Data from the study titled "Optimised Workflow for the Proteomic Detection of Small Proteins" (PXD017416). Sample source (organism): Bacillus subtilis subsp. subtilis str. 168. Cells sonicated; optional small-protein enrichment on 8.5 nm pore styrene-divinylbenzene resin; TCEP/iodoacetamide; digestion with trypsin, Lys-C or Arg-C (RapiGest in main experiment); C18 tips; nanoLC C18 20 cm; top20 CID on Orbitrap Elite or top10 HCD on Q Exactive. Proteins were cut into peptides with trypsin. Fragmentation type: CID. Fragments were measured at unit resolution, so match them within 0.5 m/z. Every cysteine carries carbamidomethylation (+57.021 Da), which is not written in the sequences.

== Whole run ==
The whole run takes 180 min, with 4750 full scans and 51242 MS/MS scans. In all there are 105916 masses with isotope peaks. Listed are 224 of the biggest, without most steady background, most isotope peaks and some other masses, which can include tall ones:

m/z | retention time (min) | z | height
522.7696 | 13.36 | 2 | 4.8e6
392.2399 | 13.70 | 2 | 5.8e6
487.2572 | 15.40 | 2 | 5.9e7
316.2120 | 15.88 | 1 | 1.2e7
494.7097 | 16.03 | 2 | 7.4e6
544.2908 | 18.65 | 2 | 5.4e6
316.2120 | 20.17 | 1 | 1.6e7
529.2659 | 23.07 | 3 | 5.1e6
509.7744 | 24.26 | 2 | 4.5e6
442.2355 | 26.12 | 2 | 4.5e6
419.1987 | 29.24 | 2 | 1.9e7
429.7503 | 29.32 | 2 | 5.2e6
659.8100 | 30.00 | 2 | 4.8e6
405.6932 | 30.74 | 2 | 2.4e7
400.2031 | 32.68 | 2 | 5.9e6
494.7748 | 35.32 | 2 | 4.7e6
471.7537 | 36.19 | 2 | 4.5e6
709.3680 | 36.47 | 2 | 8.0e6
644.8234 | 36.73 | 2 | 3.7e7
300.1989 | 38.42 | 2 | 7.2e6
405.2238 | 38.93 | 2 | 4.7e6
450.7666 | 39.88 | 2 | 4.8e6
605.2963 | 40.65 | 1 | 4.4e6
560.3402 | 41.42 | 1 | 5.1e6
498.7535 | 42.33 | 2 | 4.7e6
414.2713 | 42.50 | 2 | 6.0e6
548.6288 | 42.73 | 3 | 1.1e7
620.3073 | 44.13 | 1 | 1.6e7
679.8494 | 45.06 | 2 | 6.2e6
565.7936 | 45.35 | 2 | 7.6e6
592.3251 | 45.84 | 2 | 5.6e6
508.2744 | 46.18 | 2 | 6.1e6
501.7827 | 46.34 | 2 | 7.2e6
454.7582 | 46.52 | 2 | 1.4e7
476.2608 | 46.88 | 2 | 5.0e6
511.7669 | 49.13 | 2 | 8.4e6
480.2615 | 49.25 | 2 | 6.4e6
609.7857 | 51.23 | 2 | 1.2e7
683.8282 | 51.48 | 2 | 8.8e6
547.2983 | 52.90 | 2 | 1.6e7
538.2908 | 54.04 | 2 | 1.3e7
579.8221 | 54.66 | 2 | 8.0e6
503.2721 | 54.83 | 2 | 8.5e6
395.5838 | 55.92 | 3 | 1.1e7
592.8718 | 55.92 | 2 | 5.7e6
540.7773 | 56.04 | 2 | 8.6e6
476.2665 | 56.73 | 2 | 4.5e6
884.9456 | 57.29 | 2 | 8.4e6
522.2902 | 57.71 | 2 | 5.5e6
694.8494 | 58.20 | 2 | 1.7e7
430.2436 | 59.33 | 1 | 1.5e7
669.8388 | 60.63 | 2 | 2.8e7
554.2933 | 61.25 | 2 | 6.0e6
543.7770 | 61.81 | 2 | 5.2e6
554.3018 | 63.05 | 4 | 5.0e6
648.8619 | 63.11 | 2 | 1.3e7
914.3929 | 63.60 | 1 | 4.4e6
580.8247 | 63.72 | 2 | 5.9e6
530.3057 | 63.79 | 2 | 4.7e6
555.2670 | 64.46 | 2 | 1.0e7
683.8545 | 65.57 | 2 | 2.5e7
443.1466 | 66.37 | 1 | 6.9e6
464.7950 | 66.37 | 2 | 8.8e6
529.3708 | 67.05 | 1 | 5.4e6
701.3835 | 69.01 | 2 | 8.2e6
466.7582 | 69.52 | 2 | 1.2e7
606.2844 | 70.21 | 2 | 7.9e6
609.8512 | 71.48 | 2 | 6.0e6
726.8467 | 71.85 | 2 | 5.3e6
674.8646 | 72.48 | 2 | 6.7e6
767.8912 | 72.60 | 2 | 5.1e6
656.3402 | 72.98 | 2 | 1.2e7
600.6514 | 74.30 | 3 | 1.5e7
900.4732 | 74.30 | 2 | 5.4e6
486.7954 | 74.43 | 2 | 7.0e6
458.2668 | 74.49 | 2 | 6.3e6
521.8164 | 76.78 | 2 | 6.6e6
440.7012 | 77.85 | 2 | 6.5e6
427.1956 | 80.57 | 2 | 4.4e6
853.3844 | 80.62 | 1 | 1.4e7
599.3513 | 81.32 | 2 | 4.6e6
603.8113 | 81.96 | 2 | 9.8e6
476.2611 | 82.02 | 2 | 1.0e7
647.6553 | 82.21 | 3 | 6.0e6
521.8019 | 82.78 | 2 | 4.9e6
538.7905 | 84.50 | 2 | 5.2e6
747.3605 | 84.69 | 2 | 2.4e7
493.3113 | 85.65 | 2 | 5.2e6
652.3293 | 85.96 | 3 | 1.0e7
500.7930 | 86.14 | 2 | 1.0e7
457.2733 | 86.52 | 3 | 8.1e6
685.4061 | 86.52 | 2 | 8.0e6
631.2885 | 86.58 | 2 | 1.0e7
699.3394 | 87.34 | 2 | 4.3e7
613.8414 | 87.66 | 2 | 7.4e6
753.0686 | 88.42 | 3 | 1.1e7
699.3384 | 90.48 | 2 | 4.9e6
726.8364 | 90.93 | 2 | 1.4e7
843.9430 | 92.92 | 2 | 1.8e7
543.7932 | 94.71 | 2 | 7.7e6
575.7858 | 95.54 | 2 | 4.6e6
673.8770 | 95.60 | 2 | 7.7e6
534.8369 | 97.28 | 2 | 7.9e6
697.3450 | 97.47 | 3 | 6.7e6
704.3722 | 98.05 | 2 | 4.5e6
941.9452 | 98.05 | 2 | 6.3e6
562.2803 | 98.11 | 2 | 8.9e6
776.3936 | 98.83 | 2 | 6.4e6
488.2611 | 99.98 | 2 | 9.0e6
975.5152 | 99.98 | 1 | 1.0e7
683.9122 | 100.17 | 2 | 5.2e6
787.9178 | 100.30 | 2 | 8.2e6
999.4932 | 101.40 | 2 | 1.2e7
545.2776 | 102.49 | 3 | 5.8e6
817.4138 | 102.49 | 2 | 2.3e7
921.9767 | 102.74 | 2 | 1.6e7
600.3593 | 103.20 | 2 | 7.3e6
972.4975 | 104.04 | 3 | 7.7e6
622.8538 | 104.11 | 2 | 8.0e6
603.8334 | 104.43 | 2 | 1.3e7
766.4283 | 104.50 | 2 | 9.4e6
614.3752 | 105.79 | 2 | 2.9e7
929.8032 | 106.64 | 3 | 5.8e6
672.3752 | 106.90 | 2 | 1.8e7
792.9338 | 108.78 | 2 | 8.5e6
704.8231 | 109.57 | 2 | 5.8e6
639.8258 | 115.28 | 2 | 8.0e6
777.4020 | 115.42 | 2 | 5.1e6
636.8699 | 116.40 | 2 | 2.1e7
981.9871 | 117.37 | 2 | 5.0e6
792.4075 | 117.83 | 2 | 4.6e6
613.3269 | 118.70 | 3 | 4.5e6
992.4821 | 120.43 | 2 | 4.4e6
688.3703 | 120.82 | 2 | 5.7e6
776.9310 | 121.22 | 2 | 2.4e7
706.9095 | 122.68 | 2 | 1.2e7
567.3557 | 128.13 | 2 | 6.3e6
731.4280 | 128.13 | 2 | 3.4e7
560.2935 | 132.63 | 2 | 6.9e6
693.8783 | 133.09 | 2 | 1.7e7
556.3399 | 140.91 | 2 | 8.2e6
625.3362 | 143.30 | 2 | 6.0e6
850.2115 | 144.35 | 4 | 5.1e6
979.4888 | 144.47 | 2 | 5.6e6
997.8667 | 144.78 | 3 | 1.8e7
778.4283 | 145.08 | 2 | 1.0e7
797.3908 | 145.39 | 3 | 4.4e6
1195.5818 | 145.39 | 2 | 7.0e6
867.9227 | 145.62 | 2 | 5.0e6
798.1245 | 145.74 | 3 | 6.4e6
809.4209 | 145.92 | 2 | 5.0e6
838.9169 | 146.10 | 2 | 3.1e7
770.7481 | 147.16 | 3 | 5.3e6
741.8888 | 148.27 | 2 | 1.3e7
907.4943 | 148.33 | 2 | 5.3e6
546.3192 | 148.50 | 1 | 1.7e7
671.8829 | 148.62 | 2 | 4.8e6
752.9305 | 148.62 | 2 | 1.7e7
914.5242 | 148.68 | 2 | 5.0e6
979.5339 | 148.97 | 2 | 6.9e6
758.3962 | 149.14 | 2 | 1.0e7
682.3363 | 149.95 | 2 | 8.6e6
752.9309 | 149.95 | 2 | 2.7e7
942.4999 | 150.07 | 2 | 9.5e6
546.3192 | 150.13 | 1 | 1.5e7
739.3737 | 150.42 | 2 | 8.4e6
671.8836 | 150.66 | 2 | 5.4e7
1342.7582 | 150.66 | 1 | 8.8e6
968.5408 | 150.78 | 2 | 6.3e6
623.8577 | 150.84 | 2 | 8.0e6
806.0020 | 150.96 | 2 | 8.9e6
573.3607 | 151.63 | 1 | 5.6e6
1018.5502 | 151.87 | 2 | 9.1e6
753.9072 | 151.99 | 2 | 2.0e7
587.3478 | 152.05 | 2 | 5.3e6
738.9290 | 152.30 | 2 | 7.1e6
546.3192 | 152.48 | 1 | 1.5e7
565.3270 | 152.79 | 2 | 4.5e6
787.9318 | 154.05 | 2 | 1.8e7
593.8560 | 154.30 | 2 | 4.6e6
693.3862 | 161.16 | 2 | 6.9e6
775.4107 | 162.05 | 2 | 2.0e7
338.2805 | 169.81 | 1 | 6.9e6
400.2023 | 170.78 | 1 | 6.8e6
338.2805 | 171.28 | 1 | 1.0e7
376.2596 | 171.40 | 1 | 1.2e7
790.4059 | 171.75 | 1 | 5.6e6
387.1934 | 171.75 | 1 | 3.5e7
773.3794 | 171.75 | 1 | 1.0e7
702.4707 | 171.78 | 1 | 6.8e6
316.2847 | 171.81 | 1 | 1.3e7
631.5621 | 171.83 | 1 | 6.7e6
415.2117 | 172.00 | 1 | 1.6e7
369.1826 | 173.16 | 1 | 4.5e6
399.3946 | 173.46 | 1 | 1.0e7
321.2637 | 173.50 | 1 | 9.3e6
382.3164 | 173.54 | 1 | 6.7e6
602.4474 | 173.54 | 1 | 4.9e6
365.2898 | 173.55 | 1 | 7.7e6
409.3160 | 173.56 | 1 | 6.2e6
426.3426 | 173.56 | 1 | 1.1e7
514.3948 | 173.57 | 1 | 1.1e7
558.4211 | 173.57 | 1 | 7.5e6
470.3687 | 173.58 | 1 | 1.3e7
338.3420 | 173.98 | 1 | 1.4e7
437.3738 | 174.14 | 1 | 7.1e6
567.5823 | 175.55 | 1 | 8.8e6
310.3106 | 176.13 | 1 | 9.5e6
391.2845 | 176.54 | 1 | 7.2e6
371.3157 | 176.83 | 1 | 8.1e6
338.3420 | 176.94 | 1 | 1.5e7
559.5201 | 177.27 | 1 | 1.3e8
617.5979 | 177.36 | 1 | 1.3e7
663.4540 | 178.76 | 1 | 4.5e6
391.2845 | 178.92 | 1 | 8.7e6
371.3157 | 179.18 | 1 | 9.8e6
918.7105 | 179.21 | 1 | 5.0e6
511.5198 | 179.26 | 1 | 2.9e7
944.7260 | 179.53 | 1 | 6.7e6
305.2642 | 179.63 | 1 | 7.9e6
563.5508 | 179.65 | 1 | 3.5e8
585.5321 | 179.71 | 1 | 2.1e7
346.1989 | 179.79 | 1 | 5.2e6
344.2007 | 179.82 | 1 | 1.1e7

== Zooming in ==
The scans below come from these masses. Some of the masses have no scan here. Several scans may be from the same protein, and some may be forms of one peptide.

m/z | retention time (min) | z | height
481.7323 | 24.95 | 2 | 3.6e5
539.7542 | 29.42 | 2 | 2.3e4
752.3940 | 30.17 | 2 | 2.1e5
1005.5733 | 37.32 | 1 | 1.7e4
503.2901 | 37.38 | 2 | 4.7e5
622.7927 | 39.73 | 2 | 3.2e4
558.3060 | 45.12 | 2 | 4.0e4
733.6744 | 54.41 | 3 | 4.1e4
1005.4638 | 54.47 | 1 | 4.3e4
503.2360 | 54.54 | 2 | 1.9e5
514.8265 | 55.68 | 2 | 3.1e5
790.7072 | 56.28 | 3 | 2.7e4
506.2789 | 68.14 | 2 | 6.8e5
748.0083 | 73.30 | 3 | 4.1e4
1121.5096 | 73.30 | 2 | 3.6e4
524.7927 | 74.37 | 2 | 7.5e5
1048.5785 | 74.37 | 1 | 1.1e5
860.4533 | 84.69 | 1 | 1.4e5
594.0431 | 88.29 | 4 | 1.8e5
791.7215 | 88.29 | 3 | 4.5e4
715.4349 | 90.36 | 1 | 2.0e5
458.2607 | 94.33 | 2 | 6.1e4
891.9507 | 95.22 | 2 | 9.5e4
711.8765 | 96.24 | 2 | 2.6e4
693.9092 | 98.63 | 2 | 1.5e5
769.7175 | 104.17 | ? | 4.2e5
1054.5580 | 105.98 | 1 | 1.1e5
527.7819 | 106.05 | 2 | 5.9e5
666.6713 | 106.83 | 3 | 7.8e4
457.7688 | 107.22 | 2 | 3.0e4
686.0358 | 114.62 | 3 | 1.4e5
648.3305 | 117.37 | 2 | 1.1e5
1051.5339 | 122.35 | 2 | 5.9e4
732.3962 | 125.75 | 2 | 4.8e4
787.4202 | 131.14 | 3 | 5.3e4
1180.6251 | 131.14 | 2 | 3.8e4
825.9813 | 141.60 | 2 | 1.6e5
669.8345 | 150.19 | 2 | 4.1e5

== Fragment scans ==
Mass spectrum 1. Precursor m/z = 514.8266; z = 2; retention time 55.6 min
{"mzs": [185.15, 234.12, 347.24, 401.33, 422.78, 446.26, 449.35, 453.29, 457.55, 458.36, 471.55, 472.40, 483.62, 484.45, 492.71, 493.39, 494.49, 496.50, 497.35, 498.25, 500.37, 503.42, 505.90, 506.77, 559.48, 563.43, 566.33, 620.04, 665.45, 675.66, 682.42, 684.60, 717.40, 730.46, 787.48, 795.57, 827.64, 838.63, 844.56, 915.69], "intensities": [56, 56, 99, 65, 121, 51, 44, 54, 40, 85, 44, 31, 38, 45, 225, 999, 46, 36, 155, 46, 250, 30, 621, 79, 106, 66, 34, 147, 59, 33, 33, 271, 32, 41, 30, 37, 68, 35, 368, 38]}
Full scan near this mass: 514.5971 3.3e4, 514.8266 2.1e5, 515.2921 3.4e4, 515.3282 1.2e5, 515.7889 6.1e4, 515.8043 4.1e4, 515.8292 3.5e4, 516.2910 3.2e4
Putative peptide: LAGGK(+43.01)LVLSK, probable, 90%
From: Transition state regulatory protein AbrB (abrB, P08874)
Ion assignments:
b2 185.15
y2 234.12
y3 347.24
y8^2 422.78
y4 446.26
b5-17 453.29
y9^2 458.36
precursor-18^2 505.90
y5 559.48
b6-17 566.33
b7-17 665.45
b7 682.42
y6 730.46
y7 787.48
b8 795.57
y8 844.56
y9 915.69

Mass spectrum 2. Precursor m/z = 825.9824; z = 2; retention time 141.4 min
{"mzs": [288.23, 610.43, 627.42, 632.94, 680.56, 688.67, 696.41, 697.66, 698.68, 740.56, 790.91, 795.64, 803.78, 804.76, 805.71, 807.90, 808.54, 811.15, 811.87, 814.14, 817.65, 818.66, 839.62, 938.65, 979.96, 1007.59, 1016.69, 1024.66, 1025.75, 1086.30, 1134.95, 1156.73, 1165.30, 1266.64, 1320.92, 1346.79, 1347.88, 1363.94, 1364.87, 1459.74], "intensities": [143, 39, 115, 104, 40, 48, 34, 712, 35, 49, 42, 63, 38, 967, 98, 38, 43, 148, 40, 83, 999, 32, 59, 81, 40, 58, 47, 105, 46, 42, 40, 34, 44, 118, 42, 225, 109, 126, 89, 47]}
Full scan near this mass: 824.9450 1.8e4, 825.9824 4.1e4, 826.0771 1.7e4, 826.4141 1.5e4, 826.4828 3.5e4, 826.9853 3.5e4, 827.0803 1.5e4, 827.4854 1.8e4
Putative peptide: (+43.01)-VDELGRVVIPIELR, probable, 90%
From: Transition state regulatory protein AbrB (abrB, P08874)
Ion assignments:
y2 288.23
y5-17 610.43
y5 627.42
y11^2 632.94
y12-18^2 688.67
b6-17 696.41
y12^2 697.66
y6 740.56
y7 839.62
y8 938.65
b9-17 1007.59
b9 1024.66
b9 13C 1025.75
b12-17 1346.79
b12-17 13C 1347.88
b12 1363.94
b12 13C 1364.87

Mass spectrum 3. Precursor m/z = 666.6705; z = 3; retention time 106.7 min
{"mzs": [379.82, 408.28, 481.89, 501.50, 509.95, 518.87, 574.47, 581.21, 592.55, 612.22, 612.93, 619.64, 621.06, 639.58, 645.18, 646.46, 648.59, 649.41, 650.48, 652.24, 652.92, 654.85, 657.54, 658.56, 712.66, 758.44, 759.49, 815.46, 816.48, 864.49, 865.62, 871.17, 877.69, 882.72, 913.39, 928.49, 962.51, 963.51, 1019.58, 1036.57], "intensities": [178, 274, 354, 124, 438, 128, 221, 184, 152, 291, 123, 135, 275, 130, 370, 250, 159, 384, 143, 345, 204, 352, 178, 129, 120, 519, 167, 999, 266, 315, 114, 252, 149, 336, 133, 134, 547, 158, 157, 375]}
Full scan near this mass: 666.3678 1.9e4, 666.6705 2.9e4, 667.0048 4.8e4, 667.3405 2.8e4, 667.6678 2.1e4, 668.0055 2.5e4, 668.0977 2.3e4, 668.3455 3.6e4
Putative peptide: TPVYIFGSK(+43.01)FGPEQAADK, possible, 40%
From: Uncharacterized protein YukJ (yukJ, C0SPB1), if the peptide is right
Ion assignments:
y7^2 379.82
y9^2 481.89
b9-18^2 509.95
b9^2 518.87
b5 574.47
b10^2 592.55
b11^2 621.06
y12^2 639.58
y7 758.44
y7 13C 759.49
y8 815.46
y8 13C 816.48
y9 962.51
y9 13C 963.51
b9-17 1019.58
b9 1036.57

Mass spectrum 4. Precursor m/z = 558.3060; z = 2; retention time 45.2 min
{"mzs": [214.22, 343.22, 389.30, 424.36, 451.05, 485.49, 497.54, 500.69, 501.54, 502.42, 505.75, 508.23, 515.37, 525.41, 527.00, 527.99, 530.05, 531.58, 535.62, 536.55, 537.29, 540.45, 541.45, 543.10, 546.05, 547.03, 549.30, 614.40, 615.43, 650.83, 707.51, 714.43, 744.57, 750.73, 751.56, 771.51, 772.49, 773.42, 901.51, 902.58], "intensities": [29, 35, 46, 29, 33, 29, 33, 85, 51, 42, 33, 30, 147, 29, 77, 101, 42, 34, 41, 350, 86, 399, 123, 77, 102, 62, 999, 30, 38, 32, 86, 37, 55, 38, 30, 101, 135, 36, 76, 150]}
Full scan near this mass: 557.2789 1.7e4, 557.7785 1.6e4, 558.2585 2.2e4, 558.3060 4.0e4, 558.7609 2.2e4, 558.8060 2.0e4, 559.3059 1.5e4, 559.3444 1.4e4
Putative peptide: VNGTEILAGNK, confident, 99%
From: Cadmium, zinc and cobalt-transporting ATPase (cadA, O32219)
Ion assignments:
b2 214.22
y4 389.30
precursor-18^2 549.30
b6 614.40
y6 615.43
y7 744.57
y9 902.58

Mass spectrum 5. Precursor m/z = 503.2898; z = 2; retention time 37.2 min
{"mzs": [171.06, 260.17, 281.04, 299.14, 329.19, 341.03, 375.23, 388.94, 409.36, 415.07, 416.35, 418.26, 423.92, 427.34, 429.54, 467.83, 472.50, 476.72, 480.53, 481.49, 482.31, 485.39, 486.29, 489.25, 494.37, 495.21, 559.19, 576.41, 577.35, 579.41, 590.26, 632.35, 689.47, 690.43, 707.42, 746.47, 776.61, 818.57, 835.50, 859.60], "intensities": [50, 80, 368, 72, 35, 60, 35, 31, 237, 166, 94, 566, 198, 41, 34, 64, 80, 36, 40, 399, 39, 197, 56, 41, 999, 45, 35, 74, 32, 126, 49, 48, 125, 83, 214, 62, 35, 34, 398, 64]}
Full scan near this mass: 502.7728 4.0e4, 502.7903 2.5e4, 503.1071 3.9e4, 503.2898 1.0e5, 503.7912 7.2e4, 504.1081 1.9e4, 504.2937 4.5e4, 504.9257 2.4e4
Putative peptide: AVQQYGVLK, confident, 99%
From: Uncharacterized protein YukJ (yukJ, C0SPB1)
Ion assignments:
b2 171.06
y2 260.17
b3-18 281.04
b3 299.14
b4-18 or y7-18^2 409.36
y4 416.35
y7^2 418.26
b4 427.34
y8^2 467.83
precursor-18^2 494.37
y5 579.41
b5 590.26
y6-18 689.47
y6 707.42
b7 746.47
y7 835.50
b8 859.60

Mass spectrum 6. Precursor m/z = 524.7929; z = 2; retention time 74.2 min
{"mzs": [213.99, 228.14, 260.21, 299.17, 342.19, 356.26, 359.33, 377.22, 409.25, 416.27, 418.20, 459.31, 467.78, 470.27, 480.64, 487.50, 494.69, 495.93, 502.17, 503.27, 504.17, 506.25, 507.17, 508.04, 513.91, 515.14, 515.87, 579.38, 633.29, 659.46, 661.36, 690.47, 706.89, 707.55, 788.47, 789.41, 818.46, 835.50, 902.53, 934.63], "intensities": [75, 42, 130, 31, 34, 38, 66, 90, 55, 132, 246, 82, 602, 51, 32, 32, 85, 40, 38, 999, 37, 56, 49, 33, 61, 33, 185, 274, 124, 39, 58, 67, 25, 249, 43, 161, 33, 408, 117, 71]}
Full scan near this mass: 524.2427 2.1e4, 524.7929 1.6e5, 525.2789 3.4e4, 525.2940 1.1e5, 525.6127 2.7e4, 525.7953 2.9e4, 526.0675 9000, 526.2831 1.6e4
Relative to scan 5, the neutral mass is about 43.01 Da heavier. The peaks in common include scan 5's y2, y4, y5, y6, y7, y7^2 and y8^2. Moved by the same mass: scan 5's b3 to 342.19, b4 to 470.27, b5 to 633.29, b7 to 789.41, b8 to 902.53.
Putative peptide: (+43.01)-AVQQYGVLK, probable, 85%
From: Uncharacterized protein YukJ (yukJ, C0SPB1)
Ion assignments:
y2 260.21
b3 342.19
y3 359.33
y4 416.27
y7^2 418.20
y8^2 467.78
b4 470.27
precursor-18^2 515.87
y5 579.38
b5 633.29
y6 707.55
b7 789.41
y7-17 818.46
y7 835.50
b8 902.53
y8 934.63

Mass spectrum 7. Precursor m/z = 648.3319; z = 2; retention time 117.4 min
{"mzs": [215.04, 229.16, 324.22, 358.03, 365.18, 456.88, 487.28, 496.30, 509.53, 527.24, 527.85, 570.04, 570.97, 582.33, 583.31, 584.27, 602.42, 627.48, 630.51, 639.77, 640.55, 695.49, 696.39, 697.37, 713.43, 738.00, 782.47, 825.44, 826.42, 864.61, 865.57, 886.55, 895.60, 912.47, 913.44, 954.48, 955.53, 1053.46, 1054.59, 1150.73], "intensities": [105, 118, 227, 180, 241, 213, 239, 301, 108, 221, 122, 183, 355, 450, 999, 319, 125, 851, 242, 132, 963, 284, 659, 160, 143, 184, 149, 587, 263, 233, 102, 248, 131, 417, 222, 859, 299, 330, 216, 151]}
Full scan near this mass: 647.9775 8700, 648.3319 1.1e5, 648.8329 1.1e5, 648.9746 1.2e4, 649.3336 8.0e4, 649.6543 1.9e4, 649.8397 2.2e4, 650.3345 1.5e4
Putative peptide: ELVEELSMFAK, confident, 99%
From: FMN-dependent NADPH-azoreductase (azr, O07529)
Ion assignments:
a2 215.04
b3-18 324.22
y3 365.18
y4 496.30
y9^2 527.24
b5-18 582.33
y5 583.31
y5 13C 584.27
y6 696.39
y6 13C 697.37
b6 713.43
b7-18 782.47
y7 825.44
y7 13C 826.42
y8 954.48
y8 13C 955.53
y9 1053.46
y9 13C 1054.59

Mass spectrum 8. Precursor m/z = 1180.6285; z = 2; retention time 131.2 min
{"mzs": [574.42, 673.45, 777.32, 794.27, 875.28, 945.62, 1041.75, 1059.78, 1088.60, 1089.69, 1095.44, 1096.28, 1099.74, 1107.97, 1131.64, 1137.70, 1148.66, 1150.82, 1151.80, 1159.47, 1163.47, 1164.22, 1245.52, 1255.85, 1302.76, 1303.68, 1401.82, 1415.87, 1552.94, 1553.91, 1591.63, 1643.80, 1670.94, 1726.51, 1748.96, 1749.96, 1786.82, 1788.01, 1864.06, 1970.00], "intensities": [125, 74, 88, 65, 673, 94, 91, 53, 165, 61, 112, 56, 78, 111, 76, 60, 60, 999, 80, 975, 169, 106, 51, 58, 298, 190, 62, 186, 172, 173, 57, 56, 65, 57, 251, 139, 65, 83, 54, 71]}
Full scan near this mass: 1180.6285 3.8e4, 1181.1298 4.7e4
Putative peptide: (+43.01)-QLVLDPVHIDVENATVAENIK, likely, 70%
From: FMN-dependent NADPH-azoreductase (azr, O07529), if the peptide is right
Ion assignments:
y5 574.42
y6 673.45
y14^2 777.32
y16^2 875.28
b8 945.62
b9-17 1041.75
y10 1088.60
y10 13C 1089.69
y20^2 1095.44
b20^2 1107.97
b11-17 1255.85
y12 1302.76
y12 13C 1303.68
b12 1401.82
y13 1415.87
y14 1552.94
y14 13C 1553.91
b15-17 1670.94
y16 1748.96
y16 13C 1749.96
y17 1864.06
b18-17 1970.00

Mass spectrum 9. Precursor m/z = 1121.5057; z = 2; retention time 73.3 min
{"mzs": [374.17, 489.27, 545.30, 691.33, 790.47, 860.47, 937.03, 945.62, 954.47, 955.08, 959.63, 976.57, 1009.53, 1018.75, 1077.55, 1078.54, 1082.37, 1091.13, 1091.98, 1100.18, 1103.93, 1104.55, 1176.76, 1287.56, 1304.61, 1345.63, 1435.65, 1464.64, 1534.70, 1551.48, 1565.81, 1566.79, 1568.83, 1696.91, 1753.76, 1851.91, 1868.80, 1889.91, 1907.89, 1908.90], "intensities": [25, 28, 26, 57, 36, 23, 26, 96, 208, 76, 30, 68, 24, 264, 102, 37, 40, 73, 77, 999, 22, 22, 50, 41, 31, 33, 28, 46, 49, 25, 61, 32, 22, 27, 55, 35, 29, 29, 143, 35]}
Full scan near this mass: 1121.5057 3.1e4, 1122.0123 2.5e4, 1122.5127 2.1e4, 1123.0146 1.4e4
Putative peptide: (+43.01)-YKPNMTCQVTGEVSDDNLK, probable, 85%
From: Transition state regulatory protein AbrB (abrB, P08874)
Ion assignments:
y3 374.17
y4 489.27
y6 691.33
y7 790.47
y17-18^2 945.62
y17^2 954.47
y9-17 959.63
y9 976.57
y18-18^2 1009.53
y18^2 1018.75
y10 1077.55
y10 13C 1078.54
y11 1176.76
y12-17 1287.56
y12 1304.61
b12-17 1435.65
y13 1464.64
b13-17 1534.70
y14 1565.81
y14 13C 1566.79
y15 1696.91
b15 1753.76
b16-17 1851.91
b16 1868.80
y17-18 1889.91
y17 1907.89
y17 13C 1908.90

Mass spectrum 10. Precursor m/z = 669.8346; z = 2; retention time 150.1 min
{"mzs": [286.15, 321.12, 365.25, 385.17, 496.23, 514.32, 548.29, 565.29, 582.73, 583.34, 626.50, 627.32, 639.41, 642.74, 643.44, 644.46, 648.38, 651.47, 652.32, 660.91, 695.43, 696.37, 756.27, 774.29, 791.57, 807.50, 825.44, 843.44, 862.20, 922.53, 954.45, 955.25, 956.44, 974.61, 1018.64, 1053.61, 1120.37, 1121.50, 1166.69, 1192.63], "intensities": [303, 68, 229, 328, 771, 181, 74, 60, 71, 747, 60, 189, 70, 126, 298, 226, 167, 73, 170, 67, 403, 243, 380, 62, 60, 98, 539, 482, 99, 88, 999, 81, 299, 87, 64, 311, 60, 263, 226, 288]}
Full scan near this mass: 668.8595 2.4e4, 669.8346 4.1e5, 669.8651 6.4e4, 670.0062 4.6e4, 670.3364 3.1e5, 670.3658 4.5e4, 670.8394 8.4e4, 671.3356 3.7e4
Compared with scan 7, the neutral mass is about 43.01 Da heavier. Recurring here: scan 7's y3, y5, y6, y7, y8 and y9. Moved by the same mass: that scan's b6 to 756.27.
Putative peptide: (+43.01)-ELVEELSMFAK, probable, 90%
From: FMN-dependent NADPH-azoreductase (azr, O07529)
Ion assignments:
b2 286.15
y3 365.25
b3 385.17
y4 or b4-18 496.23
b4 514.32
y5-18 565.29
y5 583.34
b5 643.44
precursor-18^2 660.91
y6 696.37
b6 756.27
y7-18 807.50
y7 825.44
b7 843.44
y8 954.45
b8-18 956.44
b8 974.61
y9 1053.61
b9 1121.50
y10 1166.69
b10 1192.63

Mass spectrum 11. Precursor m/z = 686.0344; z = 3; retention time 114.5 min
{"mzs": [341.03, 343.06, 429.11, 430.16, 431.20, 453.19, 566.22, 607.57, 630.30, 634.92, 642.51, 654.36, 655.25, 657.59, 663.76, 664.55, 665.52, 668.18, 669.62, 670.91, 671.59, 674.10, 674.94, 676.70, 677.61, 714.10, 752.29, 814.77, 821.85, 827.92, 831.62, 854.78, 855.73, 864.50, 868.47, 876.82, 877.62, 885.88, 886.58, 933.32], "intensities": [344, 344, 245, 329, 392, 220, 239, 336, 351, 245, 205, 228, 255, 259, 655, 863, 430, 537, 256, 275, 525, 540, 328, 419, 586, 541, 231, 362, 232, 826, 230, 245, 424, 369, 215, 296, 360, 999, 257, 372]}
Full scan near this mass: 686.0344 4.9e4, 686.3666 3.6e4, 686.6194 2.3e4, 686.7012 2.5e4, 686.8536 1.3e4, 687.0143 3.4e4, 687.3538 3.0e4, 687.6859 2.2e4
Putative peptide: DAVKYGLIDHTGGVGQAINK, possible, 60%
From: Translocation-enhancing protein TepA (tepA, A0A8I1WJI9), if the peptide is right
Ion assignments:
b11^2 607.57
y6 630.30
y13^2 or b13-18^2 655.25
b13^2 664.55
b14^2 714.10
y16^2 821.85
y17^2 885.88

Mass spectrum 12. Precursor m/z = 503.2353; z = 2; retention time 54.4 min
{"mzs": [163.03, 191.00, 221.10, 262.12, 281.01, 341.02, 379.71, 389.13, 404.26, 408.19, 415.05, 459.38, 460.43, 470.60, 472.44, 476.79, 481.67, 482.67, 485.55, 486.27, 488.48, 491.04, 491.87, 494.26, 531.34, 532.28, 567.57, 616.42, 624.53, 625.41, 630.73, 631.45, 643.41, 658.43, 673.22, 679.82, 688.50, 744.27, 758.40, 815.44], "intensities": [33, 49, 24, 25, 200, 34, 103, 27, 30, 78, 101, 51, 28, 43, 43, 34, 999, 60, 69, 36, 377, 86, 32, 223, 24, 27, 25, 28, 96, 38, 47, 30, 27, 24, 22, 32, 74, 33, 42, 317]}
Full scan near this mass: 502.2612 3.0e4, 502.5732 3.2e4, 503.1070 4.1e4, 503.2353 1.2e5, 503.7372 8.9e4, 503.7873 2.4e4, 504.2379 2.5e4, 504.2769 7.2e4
Putative peptide: (+43.01)-FGPEQAADK, probable, 90%
From: Uncharacterized protein YukJ (yukJ, C0SPB1)
Ion assignments:
a1 163.03
b1 191.00
y2 262.12
y7^2 379.71
y4 404.26
y8^2 408.19
precursor-18^2 494.26
y5 532.28
y6-18 643.41
b6 673.22
b7 744.27
y7 758.40
y8 815.44

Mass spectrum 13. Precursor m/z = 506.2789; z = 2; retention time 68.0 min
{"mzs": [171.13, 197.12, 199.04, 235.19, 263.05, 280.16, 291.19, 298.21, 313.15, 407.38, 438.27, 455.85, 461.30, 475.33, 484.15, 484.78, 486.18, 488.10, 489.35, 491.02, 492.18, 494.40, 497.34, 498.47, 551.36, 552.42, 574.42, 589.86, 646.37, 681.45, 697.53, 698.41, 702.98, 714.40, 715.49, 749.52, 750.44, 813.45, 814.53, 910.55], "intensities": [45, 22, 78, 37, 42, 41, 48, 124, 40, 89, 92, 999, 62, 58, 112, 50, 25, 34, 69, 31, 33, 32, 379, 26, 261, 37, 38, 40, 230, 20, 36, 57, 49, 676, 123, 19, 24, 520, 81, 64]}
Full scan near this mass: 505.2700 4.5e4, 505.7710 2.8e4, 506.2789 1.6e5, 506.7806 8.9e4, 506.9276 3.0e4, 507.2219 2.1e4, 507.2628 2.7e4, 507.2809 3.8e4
Putative peptide: TPVYIFGSK, confident, 99%
From: Uncharacterized protein YukJ (yukJ, C0SPB1)
Ion assignments:
a2 171.13
b2 199.04
b3-18 280.16
y3 291.19
b3 298.21
y7^2 407.38
y4 438.27
y8^2 455.85
b4 461.30
precursor-18^2 497.34
y5 551.36
y5 13C 552.42
b5 574.42
y6 714.40
y6 13C 715.49
a7 750.44
y7 813.45
y7 13C 814.53
y8 910.55

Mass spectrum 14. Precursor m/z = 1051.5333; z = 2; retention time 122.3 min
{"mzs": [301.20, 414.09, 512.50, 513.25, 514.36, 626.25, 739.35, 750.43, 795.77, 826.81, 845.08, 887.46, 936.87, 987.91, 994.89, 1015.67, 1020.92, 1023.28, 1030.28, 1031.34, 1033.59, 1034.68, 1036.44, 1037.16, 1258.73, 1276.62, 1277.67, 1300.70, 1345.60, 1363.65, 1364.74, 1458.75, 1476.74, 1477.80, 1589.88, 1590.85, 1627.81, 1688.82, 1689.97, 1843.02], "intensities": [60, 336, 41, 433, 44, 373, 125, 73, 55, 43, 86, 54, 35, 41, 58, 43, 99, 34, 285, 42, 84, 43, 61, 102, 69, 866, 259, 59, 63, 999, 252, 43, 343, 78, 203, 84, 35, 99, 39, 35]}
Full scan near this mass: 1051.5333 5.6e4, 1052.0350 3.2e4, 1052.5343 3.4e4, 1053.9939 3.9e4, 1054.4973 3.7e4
Putative peptide: (+43.01)-ADAIVLLSPEYHSGMSGALK, possible, 45% / (+43.01)-ADAIVLISPEYHSGMSGALK, possible, 45%
Leucine and isoleucine cannot be told apart here.
From: FMN-dependent NADPH-azoreductase (azr, O07529)
Ion assignments under the best match:
b3 301.20
b4 414.09
b5 513.25
b5 13C 514.36
b6 626.25
b7 739.35
y8 750.43
y15^2 795.77
y16^2 845.08
y9 887.46
y18^2 936.87
y19^2 994.89
y10-17 1033.59
y12-18 1258.73
y12 1276.62
y12 13C 1277.67
y13-18 1345.60
y13 1363.65
y13 13C 1364.74
y14-18 1458.75
y14 1476.74
y14 13C 1477.80
y15 1589.88
y15 13C 1590.85
b15 1627.81
y16 1688.82
y16 13C 1689.97
b18 1843.02

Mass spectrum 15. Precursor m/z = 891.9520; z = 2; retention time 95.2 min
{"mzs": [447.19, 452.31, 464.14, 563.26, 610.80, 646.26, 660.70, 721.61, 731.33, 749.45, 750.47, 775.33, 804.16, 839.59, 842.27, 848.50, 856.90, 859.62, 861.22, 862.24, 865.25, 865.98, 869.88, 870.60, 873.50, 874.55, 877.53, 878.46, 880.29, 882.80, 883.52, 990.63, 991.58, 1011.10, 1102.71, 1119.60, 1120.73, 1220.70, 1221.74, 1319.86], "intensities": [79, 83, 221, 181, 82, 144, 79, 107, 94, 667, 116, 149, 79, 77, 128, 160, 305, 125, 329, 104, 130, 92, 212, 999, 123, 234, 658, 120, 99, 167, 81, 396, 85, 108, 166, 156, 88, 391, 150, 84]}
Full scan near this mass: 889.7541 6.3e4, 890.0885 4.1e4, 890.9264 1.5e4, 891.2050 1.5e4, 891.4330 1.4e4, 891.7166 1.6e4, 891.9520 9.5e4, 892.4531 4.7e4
Putative peptide: (+43.01)-GSFEVTEIKPAEGFTK, probable, 85%
From: Cadmium, zinc and cobalt-transporting ATPase (cadA, O32219)
Ion assignments:
b4-17 447.19
y4 452.31
b4 464.14
b5 563.26
y11^2 610.80
b6-18 646.26
y12^2 660.70
y7-18 731.33
y7 749.45
y7 13C 750.47
b7-18 775.33
y15^2 842.27
y8 877.53
y8 13C 878.46
precursor-18^2 882.80
y9 990.63
y9 13C 991.58
y10-17 1102.71
y10 1119.60
y10 13C 1120.73
y11 1220.70
y11 13C 1221.74
y12 1319.86

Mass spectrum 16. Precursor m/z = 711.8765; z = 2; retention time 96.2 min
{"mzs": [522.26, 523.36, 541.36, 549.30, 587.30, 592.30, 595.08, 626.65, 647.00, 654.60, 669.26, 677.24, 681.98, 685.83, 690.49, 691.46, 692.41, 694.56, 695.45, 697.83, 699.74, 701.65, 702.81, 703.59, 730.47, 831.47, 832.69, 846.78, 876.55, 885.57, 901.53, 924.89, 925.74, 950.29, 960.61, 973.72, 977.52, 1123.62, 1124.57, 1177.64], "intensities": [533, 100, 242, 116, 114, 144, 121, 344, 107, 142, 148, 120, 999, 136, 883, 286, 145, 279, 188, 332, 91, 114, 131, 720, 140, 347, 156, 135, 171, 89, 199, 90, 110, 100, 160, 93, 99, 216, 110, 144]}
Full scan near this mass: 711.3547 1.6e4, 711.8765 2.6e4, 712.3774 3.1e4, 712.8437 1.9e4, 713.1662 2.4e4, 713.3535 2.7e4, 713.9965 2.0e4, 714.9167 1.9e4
Putative peptide: (+43.01)-QKYEPLVPMFK, probable, 85%
From: Ribonuclease R (rnr, O32231)
Ion assignments:
y4 522.26
y4 13C 523.36
b4 592.30
y10^2 626.65
precursor-18^2 702.81
y7 831.47
b7 901.53
y8 960.61
y9 1123.62
y9 13C 1124.57

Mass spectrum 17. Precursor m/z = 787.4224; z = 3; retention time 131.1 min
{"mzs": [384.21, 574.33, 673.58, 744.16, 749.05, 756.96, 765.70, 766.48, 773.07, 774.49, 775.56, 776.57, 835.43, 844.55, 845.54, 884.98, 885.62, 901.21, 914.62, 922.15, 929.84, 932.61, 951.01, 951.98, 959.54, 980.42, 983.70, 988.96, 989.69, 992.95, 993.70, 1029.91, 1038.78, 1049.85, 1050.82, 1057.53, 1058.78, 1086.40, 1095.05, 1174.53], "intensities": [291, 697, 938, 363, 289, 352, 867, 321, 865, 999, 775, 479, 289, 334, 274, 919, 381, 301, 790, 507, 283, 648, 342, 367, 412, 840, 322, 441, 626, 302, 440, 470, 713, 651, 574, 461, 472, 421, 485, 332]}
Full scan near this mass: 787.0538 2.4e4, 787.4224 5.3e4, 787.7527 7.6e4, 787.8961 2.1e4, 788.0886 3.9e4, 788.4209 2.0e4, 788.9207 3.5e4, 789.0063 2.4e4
Putative peptide: (+43.01)-QLVLDPVHIDVENATVAENIK, probable, 85%
From: FMN-dependent NADPH-azoreductase (azr, O07529)
Ion assignments:
b3 384.21
y5 574.33
y7 774.49
b15-18^2 835.43
b15^2 844.55
y8 845.54
b17^2 929.84
y17^2 932.61
y9 959.54
y18^2 988.96
y19^2 1038.78
b9 1058.78
y20^2 1095.05

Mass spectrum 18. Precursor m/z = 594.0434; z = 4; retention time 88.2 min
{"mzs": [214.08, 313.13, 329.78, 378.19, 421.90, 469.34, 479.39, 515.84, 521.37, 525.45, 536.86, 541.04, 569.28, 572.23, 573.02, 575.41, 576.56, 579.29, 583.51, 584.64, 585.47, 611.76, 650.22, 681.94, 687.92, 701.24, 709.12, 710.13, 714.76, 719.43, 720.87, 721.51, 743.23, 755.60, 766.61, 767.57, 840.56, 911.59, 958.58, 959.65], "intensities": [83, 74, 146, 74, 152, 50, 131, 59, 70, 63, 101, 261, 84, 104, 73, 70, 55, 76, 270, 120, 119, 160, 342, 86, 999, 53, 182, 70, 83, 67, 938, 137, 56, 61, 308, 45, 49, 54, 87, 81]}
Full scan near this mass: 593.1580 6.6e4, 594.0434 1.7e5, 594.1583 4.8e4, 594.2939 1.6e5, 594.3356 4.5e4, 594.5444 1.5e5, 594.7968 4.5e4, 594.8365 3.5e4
Putative peptide: (+43.01)-GIVLDMKRETDDDSPHFQVK, probable, 85%
From: Uncharacterized protein YukJ (yukJ, C0SPB1)
Ion assignments:
b2 214.08
b3 313.13
y5^2 329.78
y6^2 378.19
y7^2 421.90
y4 521.37
y13^3 525.45
y9^2 536.86
b5 541.04
y15^3 611.76
y16^3 650.22
y17^3 687.92
b12^2 or y12^2 709.12
y18^3 720.87
b13^2 766.61

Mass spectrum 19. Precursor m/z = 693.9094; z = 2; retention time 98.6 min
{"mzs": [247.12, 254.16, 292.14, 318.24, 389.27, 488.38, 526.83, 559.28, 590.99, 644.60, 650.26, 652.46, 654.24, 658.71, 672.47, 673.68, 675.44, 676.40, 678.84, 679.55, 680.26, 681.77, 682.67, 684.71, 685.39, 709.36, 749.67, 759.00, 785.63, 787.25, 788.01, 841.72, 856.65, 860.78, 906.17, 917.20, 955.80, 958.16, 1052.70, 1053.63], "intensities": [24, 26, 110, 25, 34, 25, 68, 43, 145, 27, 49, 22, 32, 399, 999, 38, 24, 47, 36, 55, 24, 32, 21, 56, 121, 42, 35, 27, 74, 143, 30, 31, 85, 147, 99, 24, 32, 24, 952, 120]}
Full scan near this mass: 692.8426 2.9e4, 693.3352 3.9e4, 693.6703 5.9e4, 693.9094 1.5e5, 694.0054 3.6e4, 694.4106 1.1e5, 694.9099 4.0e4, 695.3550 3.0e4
Putative peptide: (+43.01)-YKPVALLAVAGGGK, probable, 90%
From: FMN-dependent NADPH-azoreductase (azr, O07529)
Ion assignments:
y5 389.27
y6 488.38
y7 559.28
y13^2 590.99
y8 672.47
y9 785.63
y10 856.65
y11 955.80
y12 1052.70
y12 13C 1053.63

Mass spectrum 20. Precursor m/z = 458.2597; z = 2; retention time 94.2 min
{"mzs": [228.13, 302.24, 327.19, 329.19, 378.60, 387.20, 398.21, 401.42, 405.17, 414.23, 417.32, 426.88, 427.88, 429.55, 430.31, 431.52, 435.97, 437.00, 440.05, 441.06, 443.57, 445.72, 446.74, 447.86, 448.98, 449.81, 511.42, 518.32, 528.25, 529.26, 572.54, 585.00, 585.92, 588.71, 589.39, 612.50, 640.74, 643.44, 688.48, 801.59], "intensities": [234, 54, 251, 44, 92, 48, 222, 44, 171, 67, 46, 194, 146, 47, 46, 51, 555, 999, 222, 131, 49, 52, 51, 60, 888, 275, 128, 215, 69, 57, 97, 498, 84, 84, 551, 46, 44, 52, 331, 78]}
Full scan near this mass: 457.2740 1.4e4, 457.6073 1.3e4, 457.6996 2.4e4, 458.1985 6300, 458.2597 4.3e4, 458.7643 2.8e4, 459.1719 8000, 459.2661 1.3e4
Putative peptide: (+43.01)-ALVALEEK, probable, 90%
From: Ribonuclease R (rnr, O32231)
Ion assignments:
b2 228.13
b3 327.19
y3-18 387.20
b4 398.21
y7^2 401.42
y3 405.17
precursor-18^2 448.98
b5 511.42
y4 518.32
y5 589.39
a6 612.50
y6 688.48
y7 801.59

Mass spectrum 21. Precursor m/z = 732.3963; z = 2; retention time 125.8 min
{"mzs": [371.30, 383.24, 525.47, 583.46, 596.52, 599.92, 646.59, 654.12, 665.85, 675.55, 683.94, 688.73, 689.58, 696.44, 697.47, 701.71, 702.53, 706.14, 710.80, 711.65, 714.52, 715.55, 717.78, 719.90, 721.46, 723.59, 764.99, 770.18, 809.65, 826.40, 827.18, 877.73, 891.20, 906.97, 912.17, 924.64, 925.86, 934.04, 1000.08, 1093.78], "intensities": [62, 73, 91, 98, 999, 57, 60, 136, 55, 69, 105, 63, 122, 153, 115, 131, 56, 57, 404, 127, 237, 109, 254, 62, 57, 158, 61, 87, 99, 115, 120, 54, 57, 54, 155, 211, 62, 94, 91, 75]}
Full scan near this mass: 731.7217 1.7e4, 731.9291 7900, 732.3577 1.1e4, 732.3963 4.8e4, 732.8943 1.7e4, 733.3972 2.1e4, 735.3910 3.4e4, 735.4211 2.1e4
Putative peptide: (+43.01)-NDPGIDILSVIHK, likely, 80%
From: Ribonuclease R (rnr, O32231), if the peptide is right
Ion assignments:
y5 583.46
y11^2 596.52
y12^2 654.12
y6 696.44
precursor-18^2 723.59
y7 809.65
y8 924.64

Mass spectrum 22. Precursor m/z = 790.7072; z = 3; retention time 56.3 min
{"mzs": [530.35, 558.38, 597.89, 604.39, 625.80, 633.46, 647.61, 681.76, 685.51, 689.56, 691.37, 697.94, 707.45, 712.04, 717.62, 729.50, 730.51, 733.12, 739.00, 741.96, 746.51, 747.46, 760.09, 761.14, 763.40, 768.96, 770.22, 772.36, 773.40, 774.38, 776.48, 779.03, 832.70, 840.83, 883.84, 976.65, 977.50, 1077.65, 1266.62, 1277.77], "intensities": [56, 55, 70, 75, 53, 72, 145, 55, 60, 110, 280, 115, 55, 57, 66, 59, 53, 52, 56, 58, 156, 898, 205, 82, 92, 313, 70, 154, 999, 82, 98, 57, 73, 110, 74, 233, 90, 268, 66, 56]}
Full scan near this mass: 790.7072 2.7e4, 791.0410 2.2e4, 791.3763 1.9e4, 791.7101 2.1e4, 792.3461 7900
Putative peptide: (+43.01)-KYKPNMTCQVTGEVSDDNLK, unlikely, 20% / K(+43.01)YKPNMTCQVTGEVSDDNLK, unlikely, 10% / KYK(+43.01)PNMTCQVTGEVSDDNLK, unlikely, 5%
The site of the modification is ambiguous.
From: Transition state regulatory protein AbrB (abrB, P08874), if the peptide is right
Ion assignments under the best match:
y10-18^2 530.35
b9^2 597.89
y5 604.39
b10^2 647.61
y6 691.37
b11^2 697.94
b12-18^2 717.62
y13^2 733.12
y7-18 772.36
y7-17 773.40
y7-17 13C 774.38
b14^2 840.83
y9 976.65
y9 13C 977.50
y10 1077.65

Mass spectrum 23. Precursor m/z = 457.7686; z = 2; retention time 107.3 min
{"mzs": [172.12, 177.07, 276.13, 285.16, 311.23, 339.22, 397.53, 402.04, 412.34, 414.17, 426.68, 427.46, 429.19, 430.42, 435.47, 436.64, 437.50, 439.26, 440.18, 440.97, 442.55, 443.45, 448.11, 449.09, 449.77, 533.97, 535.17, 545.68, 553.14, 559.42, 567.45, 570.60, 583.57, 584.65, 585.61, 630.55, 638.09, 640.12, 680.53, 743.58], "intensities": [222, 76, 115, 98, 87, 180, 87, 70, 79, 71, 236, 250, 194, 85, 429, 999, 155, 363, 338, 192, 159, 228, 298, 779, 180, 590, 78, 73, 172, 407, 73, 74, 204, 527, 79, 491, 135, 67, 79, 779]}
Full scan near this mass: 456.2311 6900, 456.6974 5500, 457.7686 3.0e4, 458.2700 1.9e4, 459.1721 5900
Putative peptide: (+43.01)-QLADILAK, likely, 80%
From: FlaA locus 22.9 kDa protein (ylxF, P23454), if the peptide is right
Ion assignments:
b1 172.12
b2 285.16
b3-17 339.22
y4-17 427.46
precursor-18^2 449.09
y5 559.42
b5-17 567.45
y6 630.55
b6-17 680.53
y7 743.58

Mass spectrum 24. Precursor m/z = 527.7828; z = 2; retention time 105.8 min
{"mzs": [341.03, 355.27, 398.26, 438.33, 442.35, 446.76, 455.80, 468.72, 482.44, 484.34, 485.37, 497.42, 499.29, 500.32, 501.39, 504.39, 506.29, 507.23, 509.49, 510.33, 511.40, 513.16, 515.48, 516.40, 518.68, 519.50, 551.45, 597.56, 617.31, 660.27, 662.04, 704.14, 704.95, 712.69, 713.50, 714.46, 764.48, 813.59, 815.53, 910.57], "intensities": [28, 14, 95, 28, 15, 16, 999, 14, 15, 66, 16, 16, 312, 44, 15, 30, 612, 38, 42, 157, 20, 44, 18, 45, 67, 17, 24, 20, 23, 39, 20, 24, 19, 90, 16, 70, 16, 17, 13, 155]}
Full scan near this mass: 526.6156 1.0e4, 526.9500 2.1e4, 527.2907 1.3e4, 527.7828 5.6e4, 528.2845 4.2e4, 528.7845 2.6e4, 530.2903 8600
Compared with scan 13, the neutral mass is about 43.01 Da heavier. The peaks in common include scan 13's y4, y5, y6, y8 and y8^2. Shifted by that mass: scan 13's b4 to 504.39, b5 to 617.31.
Putative peptide: (+43.01)-TPVYIFGSK, probable, 90%
From: Uncharacterized protein YukJ (yukJ, C0SPB1)
Ion assignments:
y7-18^2 398.26
y4 438.33
y8^2 455.80
b4 504.39
y5 551.45
b5 617.31
y6 714.46
y8 910.57

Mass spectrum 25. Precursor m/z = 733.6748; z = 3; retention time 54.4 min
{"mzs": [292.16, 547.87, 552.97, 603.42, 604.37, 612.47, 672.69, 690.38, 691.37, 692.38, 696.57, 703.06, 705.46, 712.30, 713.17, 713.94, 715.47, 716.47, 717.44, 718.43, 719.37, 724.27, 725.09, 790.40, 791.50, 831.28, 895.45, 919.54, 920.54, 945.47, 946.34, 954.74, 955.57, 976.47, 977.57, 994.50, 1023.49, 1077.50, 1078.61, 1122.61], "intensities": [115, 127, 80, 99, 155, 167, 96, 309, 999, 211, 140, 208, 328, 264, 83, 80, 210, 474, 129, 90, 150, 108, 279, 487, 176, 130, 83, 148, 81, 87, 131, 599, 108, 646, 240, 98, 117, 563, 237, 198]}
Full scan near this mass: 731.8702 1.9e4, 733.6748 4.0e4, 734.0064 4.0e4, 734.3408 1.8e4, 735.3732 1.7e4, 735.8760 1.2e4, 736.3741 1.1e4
Against scan 9, the neutral mass is about 42.99 Da lighter. The peaks in common include scan 9's y6, y7, y9, y10 and y17^2.
Putative peptide: YKPNMTCQVTGEVSDDNLK, confident, 99%
From: Transition state regulatory protein AbrB (abrB, P08874)
Ion assignments:
b2 292.16
b9-18^2 552.97
b10-18^2 603.42
y5 604.37
b10^2 612.47
y6 691.37
y6 13C 692.38
b12-18^2 696.57
b12^2 705.46
y7 790.40
y7 13C 791.50
b7 895.45
y8 919.54
y8 13C 920.54
y17-18^2 945.47
y17^2 954.74
y9 976.47
y9 13C 977.57
b8 1023.49
y10 1077.50
y10 13C 1078.61
b9 1122.61

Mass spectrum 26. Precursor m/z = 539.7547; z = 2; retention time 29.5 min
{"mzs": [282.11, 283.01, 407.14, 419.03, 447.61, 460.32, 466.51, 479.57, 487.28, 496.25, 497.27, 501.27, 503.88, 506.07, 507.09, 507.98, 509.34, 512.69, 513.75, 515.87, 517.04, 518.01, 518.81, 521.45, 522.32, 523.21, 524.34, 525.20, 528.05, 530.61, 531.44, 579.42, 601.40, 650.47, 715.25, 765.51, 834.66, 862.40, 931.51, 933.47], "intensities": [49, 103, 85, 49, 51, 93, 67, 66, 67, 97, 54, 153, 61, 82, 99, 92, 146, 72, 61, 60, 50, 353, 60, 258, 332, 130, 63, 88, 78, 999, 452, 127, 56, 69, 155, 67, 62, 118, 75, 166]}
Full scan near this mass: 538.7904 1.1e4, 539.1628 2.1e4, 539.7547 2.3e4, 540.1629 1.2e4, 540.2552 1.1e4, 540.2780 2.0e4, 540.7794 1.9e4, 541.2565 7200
Putative peptide: (+43.01)-DSSNTAALEK, unlikely, 30%
From: FlaA locus 22.9 kDa protein (ylxF, P23454), if the peptide is right
Ion assignments:
a4 419.03
y4 460.32
precursor-18^2 530.61
b6-18 601.40

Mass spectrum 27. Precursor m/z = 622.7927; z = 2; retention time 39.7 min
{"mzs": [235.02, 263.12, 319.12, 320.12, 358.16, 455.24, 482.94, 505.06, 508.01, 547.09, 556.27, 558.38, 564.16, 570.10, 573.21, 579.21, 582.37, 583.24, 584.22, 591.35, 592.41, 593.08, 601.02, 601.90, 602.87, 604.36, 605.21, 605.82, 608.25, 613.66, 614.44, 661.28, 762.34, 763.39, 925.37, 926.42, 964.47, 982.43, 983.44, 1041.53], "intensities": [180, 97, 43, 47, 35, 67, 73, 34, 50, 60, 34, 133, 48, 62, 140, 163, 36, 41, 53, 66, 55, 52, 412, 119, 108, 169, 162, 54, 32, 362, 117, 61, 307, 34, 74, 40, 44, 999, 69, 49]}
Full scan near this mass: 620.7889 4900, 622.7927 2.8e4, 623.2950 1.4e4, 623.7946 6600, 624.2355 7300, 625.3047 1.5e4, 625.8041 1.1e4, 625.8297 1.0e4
Putative peptide: VYGYTNEVDGK, confident, 99%
From: Riboflavin biosynthesis protein RibBA (ribBA, P17620)
Ion assignments:
a2 235.02
b2 263.12
y3 319.12
b3 320.12
a4 455.24
y5 547.09
a5 556.27
y10^2 573.21
b5 584.22
precursor-18^2 613.66
y6 661.28
y7 762.34
y7 13C 763.39
y8 925.37
b8 926.42
y9-18 964.47
y9 982.43
y9 13C 983.44
b9 1041.53

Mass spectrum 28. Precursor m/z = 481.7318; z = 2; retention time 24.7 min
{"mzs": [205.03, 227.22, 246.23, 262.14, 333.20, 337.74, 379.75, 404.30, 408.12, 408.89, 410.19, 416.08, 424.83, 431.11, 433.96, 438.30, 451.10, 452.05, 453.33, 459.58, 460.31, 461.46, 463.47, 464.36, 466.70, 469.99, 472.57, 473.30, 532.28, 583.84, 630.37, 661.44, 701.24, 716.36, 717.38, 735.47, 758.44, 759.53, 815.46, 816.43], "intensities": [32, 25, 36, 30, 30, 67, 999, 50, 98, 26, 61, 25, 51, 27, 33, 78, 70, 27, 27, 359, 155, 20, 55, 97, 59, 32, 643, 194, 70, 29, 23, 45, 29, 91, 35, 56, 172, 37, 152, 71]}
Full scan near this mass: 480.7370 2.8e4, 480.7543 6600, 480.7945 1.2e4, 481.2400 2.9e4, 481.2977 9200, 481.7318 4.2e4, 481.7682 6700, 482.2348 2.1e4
Against scan 12, the neutral mass is about 43.01 Da lighter. Recurring here: that scan's y2, y4, y5, y7, y7^2, y8 and y8^2. Moved by the same mass: scan 12's b6 to 630.37.
Putative peptide: FGPEQAADK, confident, 99%
From: Uncharacterized protein YukJ (yukJ, C0SPB1)
Ion assignments:
y2 262.14
y3 333.20
y7^2 379.75
y4 404.30
y8^2 408.12
precursor-18^2 472.57
y5 532.28
b6 630.37
y6 661.44
y7 758.44
y7 13C 759.53
y8 815.46
b8 816.43

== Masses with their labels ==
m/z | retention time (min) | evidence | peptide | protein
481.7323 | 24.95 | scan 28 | FGPEQAADK | yukJ
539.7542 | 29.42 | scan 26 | (+43.01)-DSSNTAALEK (only a guess) | ylxF, if the peptide is right
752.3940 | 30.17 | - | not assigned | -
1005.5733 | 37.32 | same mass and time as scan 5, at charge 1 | AVQQYGVLK | yukJ
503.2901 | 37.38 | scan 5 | AVQQYGVLK | yukJ
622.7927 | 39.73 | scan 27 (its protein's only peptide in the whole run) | VYGYTNEVDGK | ribBA (rests on one peptide)
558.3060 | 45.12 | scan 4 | VNGTEILAGNK | cadA
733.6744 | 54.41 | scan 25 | YKPNMTCQVTGEVSDDNLK | abrB
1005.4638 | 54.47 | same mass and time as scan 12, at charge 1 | (+43.01)-FGPEQAADK | yukJ
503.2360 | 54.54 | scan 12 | (+43.01)-FGPEQAADK | yukJ
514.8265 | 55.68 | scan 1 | LAGGK(+43.01)LVLSK | abrB
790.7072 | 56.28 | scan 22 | (+43.01)-KYKPNMTCQVTGEVSDDNLK (only a guess) | abrB, if the peptide is right
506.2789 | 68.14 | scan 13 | TPVYIFGSK | yukJ
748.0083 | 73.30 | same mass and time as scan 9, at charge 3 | (+43.01)-YKPNMTCQVTGEVSDDNLK | abrB
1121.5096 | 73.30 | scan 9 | (+43.01)-YKPNMTCQVTGEVSDDNLK | abrB
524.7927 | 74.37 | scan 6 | (+43.01)-AVQQYGVLK | yukJ
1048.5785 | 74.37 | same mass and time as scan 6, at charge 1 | (+43.01)-AVQQYGVLK | yukJ
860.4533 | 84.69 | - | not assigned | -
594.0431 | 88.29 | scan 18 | (+43.01)-GIVLDMKRETDDDSPHFQVK | yukJ
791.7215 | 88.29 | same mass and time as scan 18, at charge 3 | (+43.01)-GIVLDMKRETDDDSPHFQVK | yukJ
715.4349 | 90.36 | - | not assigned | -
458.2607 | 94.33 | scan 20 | (+43.01)-ALVALEEK | rnr
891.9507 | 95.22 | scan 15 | (+43.01)-GSFEVTEIKPAEGFTK | cadA
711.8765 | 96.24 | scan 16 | (+43.01)-QKYEPLVPMFK | rnr
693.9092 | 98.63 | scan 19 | (+43.01)-YKPVALLAVAGGGK | azr
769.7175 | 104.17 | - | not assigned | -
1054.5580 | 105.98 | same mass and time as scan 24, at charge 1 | (+43.01)-TPVYIFGSK | yukJ
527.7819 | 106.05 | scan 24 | (+43.01)-TPVYIFGSK | yukJ
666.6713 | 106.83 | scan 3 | TPVYIFGSK(+43.01)FGPEQAADK (only a guess) | yukJ, if the peptide is right
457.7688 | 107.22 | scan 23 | (+43.01)-QLADILAK (uncertain) | ylxF, if the peptide is right
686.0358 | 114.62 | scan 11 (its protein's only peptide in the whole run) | DAVKYGLIDHTGGVGQAINK (uncertain) | tepA, if the peptide is right (rests on one peptide)
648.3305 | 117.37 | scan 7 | ELVEELSMFAK | azr
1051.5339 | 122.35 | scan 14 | (+43.01)-ADAIVLLSPEYHSGMSGALK (I or L uncertain) | azr
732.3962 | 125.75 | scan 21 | (+43.01)-NDPGIDILSVIHK (uncertain) | rnr, if the peptide is right
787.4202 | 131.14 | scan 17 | (+43.01)-QLVLDPVHIDVENATVAENIK | azr
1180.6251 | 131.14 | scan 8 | (+43.01)-QLVLDPVHIDVENATVAENIK (uncertain) | azr, if the peptide is right
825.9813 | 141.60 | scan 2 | (+43.01)-VDELGRVVIPIELR | abrB
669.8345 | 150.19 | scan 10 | (+43.01)-ELVEELSMFAK | azr

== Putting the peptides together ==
- Scans 1, 2, 9 and 25: 3 peptides of Transition state regulatory protein AbrB (abrB, P08874). These scans cover residues 12-25 and 50-78 of its 96 residues. Scan 22 may belong here too.
- Scans 4 and 15: 2 peptides of Cadmium, zinc and cobalt-transporting ATPase (cadA, O32219). These scans cover residues 409-424 and 474-484 of its 702 residues.
- Scans 5, 6, 12, 13, 18, 24 and 28: 4 peptides of Uncharacterized protein YukJ (yukJ, C0SPB1). These scans cover residues 2-30 and 132-149 of its 225 residues. Scan 3 may belong here too.
- Scans 7, 10, 14, 17 and 19: 4 peptides of FMN-dependent NADPH-azoreductase (azr, O07529). These scans cover residues 64-83, 96-109, 133-153 and 158-168 of its 174 residues. Scan 8 may belong here too.
- Scans 16 and 20: 2 peptides of Ribonuclease R (rnr, O32231). These scans cover residues 45-52 and 387-397 of its 779 residues. Scan 21 may belong here too.